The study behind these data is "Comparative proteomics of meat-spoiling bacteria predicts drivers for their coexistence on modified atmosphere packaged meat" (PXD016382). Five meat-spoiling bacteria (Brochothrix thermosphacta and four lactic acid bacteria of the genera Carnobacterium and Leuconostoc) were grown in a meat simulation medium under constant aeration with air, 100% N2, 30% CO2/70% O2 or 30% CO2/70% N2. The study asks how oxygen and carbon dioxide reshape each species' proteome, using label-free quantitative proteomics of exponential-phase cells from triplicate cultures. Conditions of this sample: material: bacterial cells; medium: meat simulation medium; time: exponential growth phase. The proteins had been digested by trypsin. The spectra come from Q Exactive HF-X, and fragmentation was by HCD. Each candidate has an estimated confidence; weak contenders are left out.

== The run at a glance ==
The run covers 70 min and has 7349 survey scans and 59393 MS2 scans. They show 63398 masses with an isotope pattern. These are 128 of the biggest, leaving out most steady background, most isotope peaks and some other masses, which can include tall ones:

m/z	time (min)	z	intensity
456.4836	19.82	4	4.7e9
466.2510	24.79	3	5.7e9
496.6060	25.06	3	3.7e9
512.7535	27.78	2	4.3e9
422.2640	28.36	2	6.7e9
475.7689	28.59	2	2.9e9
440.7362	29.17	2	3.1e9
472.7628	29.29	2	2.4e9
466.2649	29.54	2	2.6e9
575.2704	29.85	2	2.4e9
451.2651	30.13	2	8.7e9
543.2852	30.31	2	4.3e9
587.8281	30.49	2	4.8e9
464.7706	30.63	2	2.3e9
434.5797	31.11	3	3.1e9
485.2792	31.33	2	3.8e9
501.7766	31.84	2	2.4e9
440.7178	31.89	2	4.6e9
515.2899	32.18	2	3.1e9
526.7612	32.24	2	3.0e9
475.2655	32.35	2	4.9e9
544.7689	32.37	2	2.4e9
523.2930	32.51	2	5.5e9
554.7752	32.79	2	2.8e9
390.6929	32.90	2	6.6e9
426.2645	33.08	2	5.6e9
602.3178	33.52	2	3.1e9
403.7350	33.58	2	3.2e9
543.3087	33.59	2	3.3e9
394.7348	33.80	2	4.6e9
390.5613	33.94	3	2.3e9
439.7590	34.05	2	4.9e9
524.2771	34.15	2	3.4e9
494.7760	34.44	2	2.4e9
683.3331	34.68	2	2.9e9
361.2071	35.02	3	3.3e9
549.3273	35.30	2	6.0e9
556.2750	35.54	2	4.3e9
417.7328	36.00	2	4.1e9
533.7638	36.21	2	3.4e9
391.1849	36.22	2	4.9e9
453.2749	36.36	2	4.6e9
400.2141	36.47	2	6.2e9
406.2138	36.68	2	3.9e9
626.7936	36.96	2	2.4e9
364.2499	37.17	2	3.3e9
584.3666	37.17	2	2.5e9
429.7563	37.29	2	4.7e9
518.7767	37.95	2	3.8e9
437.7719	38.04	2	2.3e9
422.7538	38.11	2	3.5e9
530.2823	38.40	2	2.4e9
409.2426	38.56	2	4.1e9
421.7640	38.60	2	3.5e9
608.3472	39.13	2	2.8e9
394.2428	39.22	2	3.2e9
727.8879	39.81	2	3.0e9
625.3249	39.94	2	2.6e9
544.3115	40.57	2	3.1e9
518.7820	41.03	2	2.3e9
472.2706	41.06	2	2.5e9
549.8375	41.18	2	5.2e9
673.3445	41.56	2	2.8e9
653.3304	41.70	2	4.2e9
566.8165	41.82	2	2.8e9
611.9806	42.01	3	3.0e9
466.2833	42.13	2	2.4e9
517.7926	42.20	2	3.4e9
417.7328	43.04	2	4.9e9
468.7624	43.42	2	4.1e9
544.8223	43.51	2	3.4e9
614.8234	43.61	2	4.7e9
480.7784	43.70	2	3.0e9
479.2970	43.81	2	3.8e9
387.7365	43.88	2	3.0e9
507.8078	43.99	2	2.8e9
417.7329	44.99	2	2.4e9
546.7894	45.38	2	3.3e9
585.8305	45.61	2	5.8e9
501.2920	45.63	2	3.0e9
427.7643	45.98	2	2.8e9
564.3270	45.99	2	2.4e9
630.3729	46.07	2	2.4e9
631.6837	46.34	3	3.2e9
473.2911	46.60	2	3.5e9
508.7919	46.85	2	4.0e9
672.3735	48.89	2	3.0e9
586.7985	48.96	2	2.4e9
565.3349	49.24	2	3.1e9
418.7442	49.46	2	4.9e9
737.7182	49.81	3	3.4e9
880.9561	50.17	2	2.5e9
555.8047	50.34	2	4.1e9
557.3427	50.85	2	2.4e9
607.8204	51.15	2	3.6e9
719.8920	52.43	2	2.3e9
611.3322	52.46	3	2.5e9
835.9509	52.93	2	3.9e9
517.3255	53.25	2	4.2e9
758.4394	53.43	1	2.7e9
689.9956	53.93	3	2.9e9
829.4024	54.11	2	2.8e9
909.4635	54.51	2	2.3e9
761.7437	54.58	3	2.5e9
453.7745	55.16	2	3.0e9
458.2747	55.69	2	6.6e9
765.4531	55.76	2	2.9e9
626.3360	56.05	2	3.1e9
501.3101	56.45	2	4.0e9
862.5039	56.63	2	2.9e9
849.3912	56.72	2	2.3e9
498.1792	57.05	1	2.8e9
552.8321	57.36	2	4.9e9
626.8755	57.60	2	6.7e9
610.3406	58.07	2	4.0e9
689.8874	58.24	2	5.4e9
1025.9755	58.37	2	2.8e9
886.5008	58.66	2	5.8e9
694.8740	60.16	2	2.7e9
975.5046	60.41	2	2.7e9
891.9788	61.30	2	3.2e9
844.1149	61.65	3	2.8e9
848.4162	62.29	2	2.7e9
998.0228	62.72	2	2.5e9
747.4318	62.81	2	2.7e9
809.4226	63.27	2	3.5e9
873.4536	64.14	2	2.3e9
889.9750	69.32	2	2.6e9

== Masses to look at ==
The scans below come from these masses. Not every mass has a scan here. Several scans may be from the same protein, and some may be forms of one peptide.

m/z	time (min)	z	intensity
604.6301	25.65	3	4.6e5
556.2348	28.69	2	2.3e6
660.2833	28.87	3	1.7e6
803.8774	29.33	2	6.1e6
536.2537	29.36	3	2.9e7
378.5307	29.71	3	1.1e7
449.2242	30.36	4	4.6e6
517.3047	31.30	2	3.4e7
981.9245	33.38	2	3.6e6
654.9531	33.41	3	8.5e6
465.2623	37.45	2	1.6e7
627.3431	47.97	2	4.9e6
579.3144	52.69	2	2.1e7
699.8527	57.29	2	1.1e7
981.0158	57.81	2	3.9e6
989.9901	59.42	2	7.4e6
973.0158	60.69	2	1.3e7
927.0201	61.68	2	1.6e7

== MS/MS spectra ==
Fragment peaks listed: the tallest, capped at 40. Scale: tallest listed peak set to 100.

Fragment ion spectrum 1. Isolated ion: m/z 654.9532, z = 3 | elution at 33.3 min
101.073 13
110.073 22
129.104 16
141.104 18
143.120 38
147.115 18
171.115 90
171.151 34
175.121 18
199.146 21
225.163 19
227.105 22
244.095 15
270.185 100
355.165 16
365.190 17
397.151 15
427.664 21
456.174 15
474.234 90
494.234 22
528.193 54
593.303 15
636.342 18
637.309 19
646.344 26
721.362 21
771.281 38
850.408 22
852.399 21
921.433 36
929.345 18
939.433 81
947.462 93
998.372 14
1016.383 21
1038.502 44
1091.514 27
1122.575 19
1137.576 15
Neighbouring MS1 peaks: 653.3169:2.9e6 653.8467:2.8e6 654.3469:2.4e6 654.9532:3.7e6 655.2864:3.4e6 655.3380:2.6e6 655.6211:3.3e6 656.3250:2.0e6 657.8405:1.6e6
Assigned peaks:
147.115	y1 +K
365.190	y3 +SM
494.234	y4 +E
593.303	y5 +V
721.362	y6 +Q
850.408	y7 +E
947.462	y8 +P
474.234	y8++
1091.514	y10 +GS
397.151	b4
528.193	b5 +M
771.281	b7 +QD
929.345	b9 +TG
1016.383	b10 +S
129.104	y1-H2O
427.664	b8-H2O++
456.174	b9-H2O++
998.372	b10-H2O
227.105	int PE
244.095	int QD
355.165	int PEQ
101.073	Q immonium
110.073	H immonium
Potential peptides:
* HSDGMQDTGSPEQVESMK [secure]
From: Xaa-Pro dipeptidyl-peptidase (C122C_1982, A0ABM9UZ87)

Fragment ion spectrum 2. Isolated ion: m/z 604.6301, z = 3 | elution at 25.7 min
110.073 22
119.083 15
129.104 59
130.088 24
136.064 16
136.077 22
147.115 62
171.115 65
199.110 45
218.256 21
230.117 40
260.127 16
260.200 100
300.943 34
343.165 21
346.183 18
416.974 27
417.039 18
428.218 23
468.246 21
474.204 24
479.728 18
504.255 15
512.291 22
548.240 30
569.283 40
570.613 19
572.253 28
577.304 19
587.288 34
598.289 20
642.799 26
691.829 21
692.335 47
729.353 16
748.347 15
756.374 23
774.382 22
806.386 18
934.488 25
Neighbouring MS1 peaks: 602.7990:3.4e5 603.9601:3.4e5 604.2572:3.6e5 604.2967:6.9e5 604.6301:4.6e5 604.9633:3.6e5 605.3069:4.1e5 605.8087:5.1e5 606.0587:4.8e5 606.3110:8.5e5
Assigned peaks:
147.115	y1 +K
260.200	y2 +L
512.291	y4 +HD
934.488	y8
691.829	y12++
806.386	y14++ +TQ
199.110	b2 +TP
428.218	b4 +TQ
729.353	b7 +VSD
129.104	y1-H2O
130.088	y1-NH3
774.382	y14-CH4SO++
171.115	a2
598.289	p-NH3+++
230.117	int TQ
110.073	H immonium
692.335	y12++ isotope
Potential peptides:
* TPTQVSDM[Oxidation]PTSHHDLK with an M+2 precursor [probable]
From: Xaa-Pro dipeptidyl-peptidase (C122C_1982, A0ABM9UZ87)

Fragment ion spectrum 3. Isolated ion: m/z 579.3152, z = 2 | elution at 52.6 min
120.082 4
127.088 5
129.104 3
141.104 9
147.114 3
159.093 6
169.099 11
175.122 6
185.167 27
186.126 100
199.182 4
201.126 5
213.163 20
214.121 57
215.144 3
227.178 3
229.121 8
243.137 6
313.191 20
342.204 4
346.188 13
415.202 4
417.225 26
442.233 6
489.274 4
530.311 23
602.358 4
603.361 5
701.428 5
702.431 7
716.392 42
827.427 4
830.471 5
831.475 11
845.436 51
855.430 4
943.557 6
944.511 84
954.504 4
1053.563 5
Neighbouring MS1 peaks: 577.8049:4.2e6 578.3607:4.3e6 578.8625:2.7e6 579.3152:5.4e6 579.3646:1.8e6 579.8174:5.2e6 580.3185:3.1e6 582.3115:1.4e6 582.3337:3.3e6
Assigned peaks:
175.122	y1 +R
346.188	y3 +GN
417.225	y4 +A
530.311	y5 +L
716.392	y6 +W
845.436	y7 +E
944.511	y8 +V
214.121	b2 +NV
313.191	b3 +V
442.233	b4 +E
827.427	y7-H2O
186.126	a2
201.126	int VE-CO
229.121	int VE
415.202	int VEW
159.093	W immonium
Potential peptides:
* NVVEWLAGNR [secure]
From: Xaa-Pro dipeptidyl-peptidase (C122C_1982, A0ABM9UZ87)
Likely also present: VLLEVIQVDK (2+), giving y1 147.114, b2 213.163, y4 489.274, y5 602.358, y6 701.428, y7 830.471, y8 943.557

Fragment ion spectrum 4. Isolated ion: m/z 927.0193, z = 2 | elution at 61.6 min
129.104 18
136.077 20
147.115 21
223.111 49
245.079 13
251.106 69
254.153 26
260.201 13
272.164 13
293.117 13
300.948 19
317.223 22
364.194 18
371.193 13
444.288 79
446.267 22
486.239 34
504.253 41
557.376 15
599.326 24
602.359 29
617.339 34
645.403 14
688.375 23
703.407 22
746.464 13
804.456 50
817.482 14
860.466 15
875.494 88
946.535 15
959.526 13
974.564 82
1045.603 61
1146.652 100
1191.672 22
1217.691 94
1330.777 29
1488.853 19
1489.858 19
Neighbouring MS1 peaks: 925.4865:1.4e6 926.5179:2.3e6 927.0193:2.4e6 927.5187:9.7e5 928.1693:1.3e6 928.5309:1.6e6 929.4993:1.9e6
Assigned peaks:
147.115	y1 +K
260.201	y2 +L
317.223	y3 +G
446.267	y4 +E
602.359	y6 +GV
703.407	y7 +T
804.456	y8 +T
875.494	y9 +A
974.564	y10 +V
1045.603	y11 +A
1146.652	y12 +T
1217.691	y13 +A
1330.777	y14 +L
1488.853	y16 +GT
251.106	b2 +SY
364.194	b3 +L
129.104	y1-H2O
504.253	b5-H2O
617.339	b6-H2O
688.375	b7-H2O
860.466	b9-H2O
959.526	b10-H2O
223.111	a2
254.153	int LGT-H2O
272.164	int LGT
136.077	Y immonium
1489.858	y16 isotope
Potential peptides:
* SYLGTLATAVATTGVEGLK with an M+1 precursor [secure]
From: Xaa-Pro dipeptidyl-peptidase (C122C_1982, A0ABM9UZ87)

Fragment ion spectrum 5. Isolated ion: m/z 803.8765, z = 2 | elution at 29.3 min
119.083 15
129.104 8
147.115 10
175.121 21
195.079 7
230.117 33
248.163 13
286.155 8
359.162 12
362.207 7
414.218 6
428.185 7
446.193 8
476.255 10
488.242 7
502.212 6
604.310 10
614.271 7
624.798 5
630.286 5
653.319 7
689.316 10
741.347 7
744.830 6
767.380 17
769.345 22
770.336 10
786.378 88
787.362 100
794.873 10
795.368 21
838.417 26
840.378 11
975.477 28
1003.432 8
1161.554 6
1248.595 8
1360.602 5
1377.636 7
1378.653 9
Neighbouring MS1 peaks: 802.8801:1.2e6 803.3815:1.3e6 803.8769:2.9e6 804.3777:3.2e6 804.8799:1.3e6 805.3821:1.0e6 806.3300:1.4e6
Assigned peaks:
147.115	y1 +K
248.163	y2 +T
362.207	y3 +N
476.255	y4 +N
604.310	y5 +Q
767.380	y6 +Y
838.417	y7 +A
975.477	y8 +H
488.242	y8++
1161.554	y9 +W
1248.595	y10 +S
624.798	y10++
1377.636	y11 +E
689.316	y11++
230.117	b2 +TQ
359.162	b3 +E
446.193	b4 +S
769.345	b6 +WH
840.378	b7 +A
1003.432	b8 +Y
129.104	y1-H2O
1360.602	y11-NH3
744.830	y12-NH3++
428.185	b4-H2O
614.271	b10-H2O++
794.873	p-H2O++
795.368	p-NH3++
Potential peptides:
* TQESWHAYQNNTK [secure]
From: Xaa-Pro dipeptidyl-peptidase (C122C_1982, A0ABM9UZ87)

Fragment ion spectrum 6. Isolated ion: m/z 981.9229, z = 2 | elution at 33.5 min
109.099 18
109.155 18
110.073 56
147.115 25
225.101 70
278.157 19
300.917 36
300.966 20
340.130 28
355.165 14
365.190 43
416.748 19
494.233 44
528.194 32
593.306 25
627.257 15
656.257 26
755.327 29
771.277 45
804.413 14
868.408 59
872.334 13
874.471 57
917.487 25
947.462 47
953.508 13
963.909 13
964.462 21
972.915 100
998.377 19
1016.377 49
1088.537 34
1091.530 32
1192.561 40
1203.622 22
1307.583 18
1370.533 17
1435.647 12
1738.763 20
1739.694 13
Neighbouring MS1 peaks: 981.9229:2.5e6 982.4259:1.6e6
The same neutral mass as scan 1, in a different charge state and at about the same time. Shared peaks include that scan's b7, b10, y1, y3, y4, y5, y8 and y10.
Assigned peaks:
147.115	y1 +K
278.157	y2 +M
365.190	y3 +S
494.233	y4 +E
593.306	y5 +V
947.462	y8 +PEQ
1091.530	y10 +GS
1192.561	y11 +T
1307.583	y12 +D
1435.647	y13 +Q
1738.763	y16 +DGM
225.101	b2 +HS
340.130	b3 +D
528.194	b5 +GM
656.257	b6 +Q
771.277	b7 +D
872.334	b8 +T
1016.377	b10 +GS
1370.533	b13 +PEQ
998.377	b10-H2O
972.915	p-H2O++
355.165	int PEQ
110.073	H immonium
Potential peptides:
* HSDGMQDTGSPEQVESMK [secure]
From: Xaa-Pro dipeptidyl-peptidase (C122C_1982, A0ABM9UZ87)

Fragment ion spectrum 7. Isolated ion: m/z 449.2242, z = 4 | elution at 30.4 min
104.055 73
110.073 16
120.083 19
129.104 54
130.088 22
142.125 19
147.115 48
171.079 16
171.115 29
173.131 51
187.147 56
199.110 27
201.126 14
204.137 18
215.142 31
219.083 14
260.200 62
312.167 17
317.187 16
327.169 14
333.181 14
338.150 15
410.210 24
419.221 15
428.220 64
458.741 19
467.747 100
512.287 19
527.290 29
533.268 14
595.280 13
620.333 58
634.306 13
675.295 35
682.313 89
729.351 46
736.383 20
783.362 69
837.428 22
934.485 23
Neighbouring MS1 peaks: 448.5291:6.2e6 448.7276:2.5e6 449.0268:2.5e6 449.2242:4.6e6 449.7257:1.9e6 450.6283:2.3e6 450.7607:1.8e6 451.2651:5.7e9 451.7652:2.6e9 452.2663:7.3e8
Assigned peaks:
147.115	y1 +K
260.200	y2 +L
512.287	y4 +HD
736.383	y6 +SH
837.428	y7 +T
419.221	y7++
934.485	y8 +P
467.747	y8++
312.167	y8+++
533.268	y9++ +M
199.110	b2 +TP
428.220	b4 +TQ
527.290	b5 +V
729.351	b7 +SD
129.104	y1-H2O
130.088	y1-NH3
458.741	y8-H2O++
410.210	b4-H2O
171.115	a2
327.169	int PTQ
675.295	int PTSHHD
104.055	M immonium
110.073	H immonium
Potential peptides:
* TPTQVSDMPTSHHDLK [secure]
From: Xaa-Pro dipeptidyl-peptidase (C122C_1982, A0ABM9UZ87)

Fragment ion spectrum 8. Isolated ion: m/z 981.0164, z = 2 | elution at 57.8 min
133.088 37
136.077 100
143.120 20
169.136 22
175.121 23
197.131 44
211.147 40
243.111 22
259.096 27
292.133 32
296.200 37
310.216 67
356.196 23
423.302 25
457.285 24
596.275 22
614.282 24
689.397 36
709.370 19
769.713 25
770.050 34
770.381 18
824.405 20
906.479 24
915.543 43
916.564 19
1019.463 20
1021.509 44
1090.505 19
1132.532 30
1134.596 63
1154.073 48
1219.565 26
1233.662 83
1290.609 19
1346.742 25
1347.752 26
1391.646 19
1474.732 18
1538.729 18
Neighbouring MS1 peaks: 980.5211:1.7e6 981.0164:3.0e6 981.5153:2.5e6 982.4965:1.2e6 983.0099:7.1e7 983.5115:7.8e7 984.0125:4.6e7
Assigned peaks:
1132.532	y9
1219.565	y10 +S
1290.609	y11 +A
1391.646	y12 +T
1538.729	y13 +F
211.147	b2 +LP
310.216	b3 +V
423.302	b4 +L
1474.732	y13-CH4SO
457.285	int PVLF
136.077	Y immonium
Potential peptides:
* LPVLFTASPYYQGMM[Oxidation]VK [uncertain]
* LPVLFTASPYYQGM[Oxidation]MVK [uncertain]
Same sequence; the site is what is uncertain.
From: Xaa-Pro dipeptidyl-peptidase (C122C_1982, A0ABM9UZ87)
Likely also present: EEINQIVIDENVEFIR (2+), giving y1 175.121, b2 259.096, b5 614.282, y7 906.479, y8 1021.509, y9 1134.596, y10 1233.662, y11 1346.742

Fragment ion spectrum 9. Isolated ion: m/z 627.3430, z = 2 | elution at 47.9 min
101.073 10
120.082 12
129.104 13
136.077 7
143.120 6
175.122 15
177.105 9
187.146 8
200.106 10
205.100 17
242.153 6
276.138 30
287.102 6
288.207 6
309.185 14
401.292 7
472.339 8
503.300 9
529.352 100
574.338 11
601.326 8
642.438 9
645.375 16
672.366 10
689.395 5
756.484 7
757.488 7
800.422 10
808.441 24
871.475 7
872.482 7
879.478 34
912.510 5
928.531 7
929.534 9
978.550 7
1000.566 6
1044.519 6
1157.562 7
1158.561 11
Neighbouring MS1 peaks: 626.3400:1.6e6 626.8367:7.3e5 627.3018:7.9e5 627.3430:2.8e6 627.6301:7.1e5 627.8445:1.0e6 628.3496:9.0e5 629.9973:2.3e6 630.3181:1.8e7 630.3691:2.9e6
Assigned peaks:
175.122	y1 +R
503.300	y5
574.338	y6 +A
645.375	y7 +A
808.441	y8 +Y
879.478	y9 +A
978.550	y10 +V
205.100	b2 +GF
276.138	b3 +A
177.105	a2
200.106	int AAG
242.153	int AVA
120.082	F immonium
136.077	Y immonium
Potential peptides:
* GFAVAYAAGIGTR [secure]
From: Xaa-Pro dipeptidyl-peptidase (C122C_1982, A0ABM9UZ87)

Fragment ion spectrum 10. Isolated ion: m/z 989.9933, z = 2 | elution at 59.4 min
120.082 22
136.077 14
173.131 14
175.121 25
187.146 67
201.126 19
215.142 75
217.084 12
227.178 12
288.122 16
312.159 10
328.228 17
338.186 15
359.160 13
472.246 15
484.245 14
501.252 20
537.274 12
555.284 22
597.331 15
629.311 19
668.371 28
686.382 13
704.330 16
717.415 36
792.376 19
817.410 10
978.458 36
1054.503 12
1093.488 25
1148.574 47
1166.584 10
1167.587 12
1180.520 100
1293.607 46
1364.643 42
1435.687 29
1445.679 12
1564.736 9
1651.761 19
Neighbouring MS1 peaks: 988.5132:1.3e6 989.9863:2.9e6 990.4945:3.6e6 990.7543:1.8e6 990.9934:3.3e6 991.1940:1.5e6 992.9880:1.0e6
Assigned peaks:
175.121	y1 +R
338.186	y2 +Y
501.252	y3 +Y
629.311	y4 +Q
792.376	y5 +Y
978.458	y6 +W
1093.488	y7 +D
1180.520	y8 +S
1293.607	y9 +I
1364.643	y10 +A
1435.687	y11 +A
1564.736	y12 +E
1651.761	y13 +S
215.142	b2 +TI
328.228	b3 +I
686.382	b7
597.331	b6-H2O
668.371	b7-H2O
187.146	a2
173.131	int IS-CO
201.126	int IS
217.084	int SE
227.178	int II
288.122	int SEA
359.160	int SEAA
136.077	Y immonium
Potential peptides:
* TIISEAAISDWYQYYR [secure]
From: Xaa-Pro dipeptidyl-peptidase (C122C_1982, A0ABM9UZ87)

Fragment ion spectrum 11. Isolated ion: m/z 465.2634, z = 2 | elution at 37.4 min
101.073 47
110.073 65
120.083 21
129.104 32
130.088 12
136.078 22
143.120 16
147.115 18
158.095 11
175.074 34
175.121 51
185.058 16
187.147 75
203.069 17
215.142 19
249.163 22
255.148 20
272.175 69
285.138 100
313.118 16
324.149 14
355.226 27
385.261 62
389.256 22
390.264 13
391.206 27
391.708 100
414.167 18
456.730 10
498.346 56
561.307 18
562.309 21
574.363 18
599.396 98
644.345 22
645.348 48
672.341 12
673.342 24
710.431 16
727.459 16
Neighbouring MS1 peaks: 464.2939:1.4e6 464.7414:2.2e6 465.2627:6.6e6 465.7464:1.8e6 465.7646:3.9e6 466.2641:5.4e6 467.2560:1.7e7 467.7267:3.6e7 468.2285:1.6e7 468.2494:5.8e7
Assigned peaks:
175.121	y1 +R
272.175	y2 +P
385.261	y3 +L
498.346	y4 +I
599.396	y5 +T
727.459	y6 +Q
203.069	b2 +DS
158.095	y1-NH3
255.148	y2-NH3
710.431	y6-NH3
355.226	y6-H2O++
185.058	b2-H2O
313.118	b3-H2O
414.167	b4-H2O
175.074	a2
101.073	Q immonium
Potential peptides:
* DSQTILPR [secure]
From: Xaa-Pro dipeptidyl-peptidase (C122C_1982, A0ABM9UZ87)

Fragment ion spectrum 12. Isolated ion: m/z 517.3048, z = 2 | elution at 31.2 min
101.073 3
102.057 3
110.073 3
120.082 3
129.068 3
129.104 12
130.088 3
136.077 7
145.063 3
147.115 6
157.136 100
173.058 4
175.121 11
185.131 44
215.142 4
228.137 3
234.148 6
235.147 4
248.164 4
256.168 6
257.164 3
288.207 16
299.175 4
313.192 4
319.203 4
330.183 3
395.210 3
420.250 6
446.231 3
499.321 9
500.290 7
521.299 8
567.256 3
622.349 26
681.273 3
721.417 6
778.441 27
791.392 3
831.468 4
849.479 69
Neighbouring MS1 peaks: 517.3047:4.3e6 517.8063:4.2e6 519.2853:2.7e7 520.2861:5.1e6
Assigned peaks:
147.115	y1 +K
248.164	y2 +T
319.203	y3 +A
420.250	y4 +T
521.299	y5 +T
622.349	y6 +T
721.417	y7 +V
778.441	y8 +G
849.479	y9 +A
185.131	b2 +AI
256.168	b3 +A
313.192	b4 +G
129.104	y1-H2O
130.088	y1-NH3
831.468	y9-H2O
157.136	a2
101.073	int AG-CO
129.068	int AG
228.137	int AGV
Potential peptides:
* AIAGVTTTATK [secure]
From: Xaa-Pro dipeptidyl-peptidase (C122C_1982, A0ABM9UZ87)

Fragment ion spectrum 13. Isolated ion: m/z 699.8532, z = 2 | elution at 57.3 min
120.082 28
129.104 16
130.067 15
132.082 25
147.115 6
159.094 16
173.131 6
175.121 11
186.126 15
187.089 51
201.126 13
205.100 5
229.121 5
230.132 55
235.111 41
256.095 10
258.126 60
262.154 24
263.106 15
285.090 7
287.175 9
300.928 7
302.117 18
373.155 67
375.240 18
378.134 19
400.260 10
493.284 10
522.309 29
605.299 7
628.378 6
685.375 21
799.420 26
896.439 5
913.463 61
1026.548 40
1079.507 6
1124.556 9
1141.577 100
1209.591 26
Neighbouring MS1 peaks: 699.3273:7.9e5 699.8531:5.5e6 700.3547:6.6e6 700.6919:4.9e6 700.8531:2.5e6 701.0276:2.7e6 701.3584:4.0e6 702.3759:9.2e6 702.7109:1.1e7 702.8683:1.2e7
Assigned peaks:
175.121	y1 +R
262.154	y2 +S
375.240	y3 +L
522.309	y4 +F
685.375	y5 +Y
799.420	y6 +N
913.463	y7 +N
1026.548	y8 +L
1141.577	y9 +D
258.126	b2 +AW
373.155	b3 +D
896.439	y7-NH3
1124.556	y9-NH3
230.132	a2
173.131	int LS-CO
201.126	int LS
229.121	int DL
302.117	int WD
120.082	F immonium
159.094	W immonium
Potential peptides:
* AWDLNNYFLSR [secure]
From: Xaa-Pro dipeptidyl-peptidase (C122C_1982, A0ABM9UZ87)

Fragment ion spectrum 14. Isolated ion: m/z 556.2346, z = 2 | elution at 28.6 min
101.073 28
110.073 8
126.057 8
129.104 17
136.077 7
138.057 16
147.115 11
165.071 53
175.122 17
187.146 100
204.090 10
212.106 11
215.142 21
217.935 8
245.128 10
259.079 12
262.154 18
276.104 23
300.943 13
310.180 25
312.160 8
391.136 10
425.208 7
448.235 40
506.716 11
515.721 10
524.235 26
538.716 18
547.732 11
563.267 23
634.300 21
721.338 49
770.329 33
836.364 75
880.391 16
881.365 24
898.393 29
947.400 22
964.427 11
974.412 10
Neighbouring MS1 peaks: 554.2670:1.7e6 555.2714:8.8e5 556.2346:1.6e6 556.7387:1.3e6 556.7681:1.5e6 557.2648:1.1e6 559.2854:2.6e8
Assigned peaks:
175.122	y1 +R
262.154	y2 +S
448.235	y3 +W
563.267	y4 +D
634.300	y5 +A
721.338	y6 +S
836.364	y7 +D
964.427	y8 +Q
276.104	b2 +M[Oxidation]Q
391.136	b3 +D
245.128	y2-NH3
947.400	y8-NH3
212.106	b2-CH4SO
259.079	b2-NH3
524.235	p-CH4SO++
547.732	p-NH3++
101.073	Q immonium
Potential peptides:
* M[Oxidation]QDSADWSR [secure]
From: Xaa-Pro dipeptidyl-peptidase (C122C_1982, A0ABM9UZ87)

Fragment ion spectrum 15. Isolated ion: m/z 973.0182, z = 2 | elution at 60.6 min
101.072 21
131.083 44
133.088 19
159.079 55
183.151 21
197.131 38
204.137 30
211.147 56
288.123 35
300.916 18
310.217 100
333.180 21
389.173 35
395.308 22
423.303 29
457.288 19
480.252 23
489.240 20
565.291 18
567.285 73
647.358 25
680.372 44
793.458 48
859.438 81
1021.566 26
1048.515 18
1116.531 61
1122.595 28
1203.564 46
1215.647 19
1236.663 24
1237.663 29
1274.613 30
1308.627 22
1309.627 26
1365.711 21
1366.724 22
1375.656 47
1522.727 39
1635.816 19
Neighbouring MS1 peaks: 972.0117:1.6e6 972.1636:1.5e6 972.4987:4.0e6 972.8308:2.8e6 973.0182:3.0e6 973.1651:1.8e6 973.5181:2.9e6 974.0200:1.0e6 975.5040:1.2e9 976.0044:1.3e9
Assigned peaks:
565.291	y5
1116.531	y9
1203.564	y10 +S
1274.613	y11 +A
1375.656	y12 +T
1522.727	y13 +F
1635.816	y14 +L
211.147	b2 +LP
310.217	b3 +V
423.303	b4 +L
859.438	y15-NH3++
183.151	a2
395.308	a4
457.288	int PVLF
101.072	Q immonium
Potential peptides:
* LPVLFTASPYYQGMMVK [secure]
From: Xaa-Pro dipeptidyl-peptidase (C122C_1982, A0ABM9UZ87)

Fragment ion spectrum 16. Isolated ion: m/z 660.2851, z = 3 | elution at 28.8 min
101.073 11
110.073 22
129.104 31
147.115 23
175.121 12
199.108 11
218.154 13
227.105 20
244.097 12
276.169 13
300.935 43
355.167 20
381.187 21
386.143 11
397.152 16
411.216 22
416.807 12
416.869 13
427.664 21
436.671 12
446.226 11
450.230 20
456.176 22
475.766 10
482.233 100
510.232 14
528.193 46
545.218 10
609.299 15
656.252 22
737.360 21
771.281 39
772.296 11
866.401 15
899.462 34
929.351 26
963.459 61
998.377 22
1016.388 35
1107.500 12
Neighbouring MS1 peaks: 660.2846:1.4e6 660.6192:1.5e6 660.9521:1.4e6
Relative to scan 1, this peptide measures about 16.00 Da heavier. Recurring here: that scan's b4, b5, b7, b9, b10 and y1. Moved by the same mass: that scan's y3 to 381.187, y4 to 510.232, y5 to 609.299, y6 to 737.360, y7 to 866.401.
Assigned peaks:
147.115	y1 +K
381.187	y3 +SM[Oxidation]
510.232	y4 +E
609.299	y5 +V
737.360	y6 +Q
866.401	y7 +E
963.459	y8 +P
482.233	y8++
1107.500	y10 +GS
397.152	b4
528.193	b5 +M
656.252	b6 +Q
771.281	b7 +D
386.143	b7++
436.671	b8++ +T
929.351	b9 +G
1016.388	b10 +S
129.104	y1-H2O
899.462	y8-CH4SO
450.230	y8-CH4SO++
427.664	b8-H2O++
456.176	b9-H2O++
998.377	b10-H2O
199.108	int PE-CO
227.105	int PE
244.097	int QD
355.167	int PEQ
101.073	Q immonium
110.073	H immonium
Potential peptides:
* HSDGMQDTGSPEQVESM[Oxidation]K [secure]
From: Xaa-Pro dipeptidyl-peptidase (C122C_1982, A0ABM9UZ87)

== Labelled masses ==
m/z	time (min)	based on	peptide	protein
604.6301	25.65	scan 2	TPTQVSDM[Oxidation]PTSHHDLK with an M+2 precursor	Xaa-Pro dipeptidyl-peptidase (A0ABM9UZ87)
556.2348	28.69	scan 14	M[Oxidation]QDSADWSR	Xaa-Pro dipeptidyl-peptidase (A0ABM9UZ87)
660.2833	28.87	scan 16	HSDGMQDTGSPEQVESM[Oxidation]K	Xaa-Pro dipeptidyl-peptidase (A0ABM9UZ87)
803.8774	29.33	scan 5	TQESWHAYQNNTK	Xaa-Pro dipeptidyl-peptidase (A0ABM9UZ87)
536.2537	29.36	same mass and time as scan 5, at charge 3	TQESWHAYQNNTK	Xaa-Pro dipeptidyl-peptidase (A0ABM9UZ87)
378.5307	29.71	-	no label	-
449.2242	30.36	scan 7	TPTQVSDMPTSHHDLK	Xaa-Pro dipeptidyl-peptidase (A0ABM9UZ87)
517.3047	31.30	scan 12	AIAGVTTTATK	Xaa-Pro dipeptidyl-peptidase (A0ABM9UZ87)
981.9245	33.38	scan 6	HSDGMQDTGSPEQVESMK	Xaa-Pro dipeptidyl-peptidase (A0ABM9UZ87)
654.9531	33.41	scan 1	HSDGMQDTGSPEQVESMK	Xaa-Pro dipeptidyl-peptidase (A0ABM9UZ87)
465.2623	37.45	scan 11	DSQTILPR	Xaa-Pro dipeptidyl-peptidase (A0ABM9UZ87)
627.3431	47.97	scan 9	GFAVAYAAGIGTR	Xaa-Pro dipeptidyl-peptidase (A0ABM9UZ87)
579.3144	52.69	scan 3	NVVEWLAGNR	Xaa-Pro dipeptidyl-peptidase (A0ABM9UZ87)
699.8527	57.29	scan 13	AWDLNNYFLSR	Xaa-Pro dipeptidyl-peptidase (A0ABM9UZ87)
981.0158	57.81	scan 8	LPVLFTASPYYQGMM[Oxidation]VK (site uncertain)	Xaa-Pro dipeptidyl-peptidase (A0ABM9UZ87)
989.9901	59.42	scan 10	TIISEAAISDWYQYYR	Xaa-Pro dipeptidyl-peptidase (A0ABM9UZ87)
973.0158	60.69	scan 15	LPVLFTASPYYQGMMVK	Xaa-Pro dipeptidyl-peptidase (A0ABM9UZ87)
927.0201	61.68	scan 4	SYLGTLATAVATTGVEGLK with an M+1 precursor	Xaa-Pro dipeptidyl-peptidase (A0ABM9UZ87)

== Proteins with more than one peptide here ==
- Scans 1, 2, 3, 4, 5, 6, 7, 8, 9, 10, 11, 12, 13, 14, 15 and 16: 12 peptides of Xaa-Pro dipeptidyl-peptidase (C122C_1982, A0ABM9UZ87). These scans cover residues 217-233, 250-284, 293-344, 371-405 and 432-453 of its 796 residues.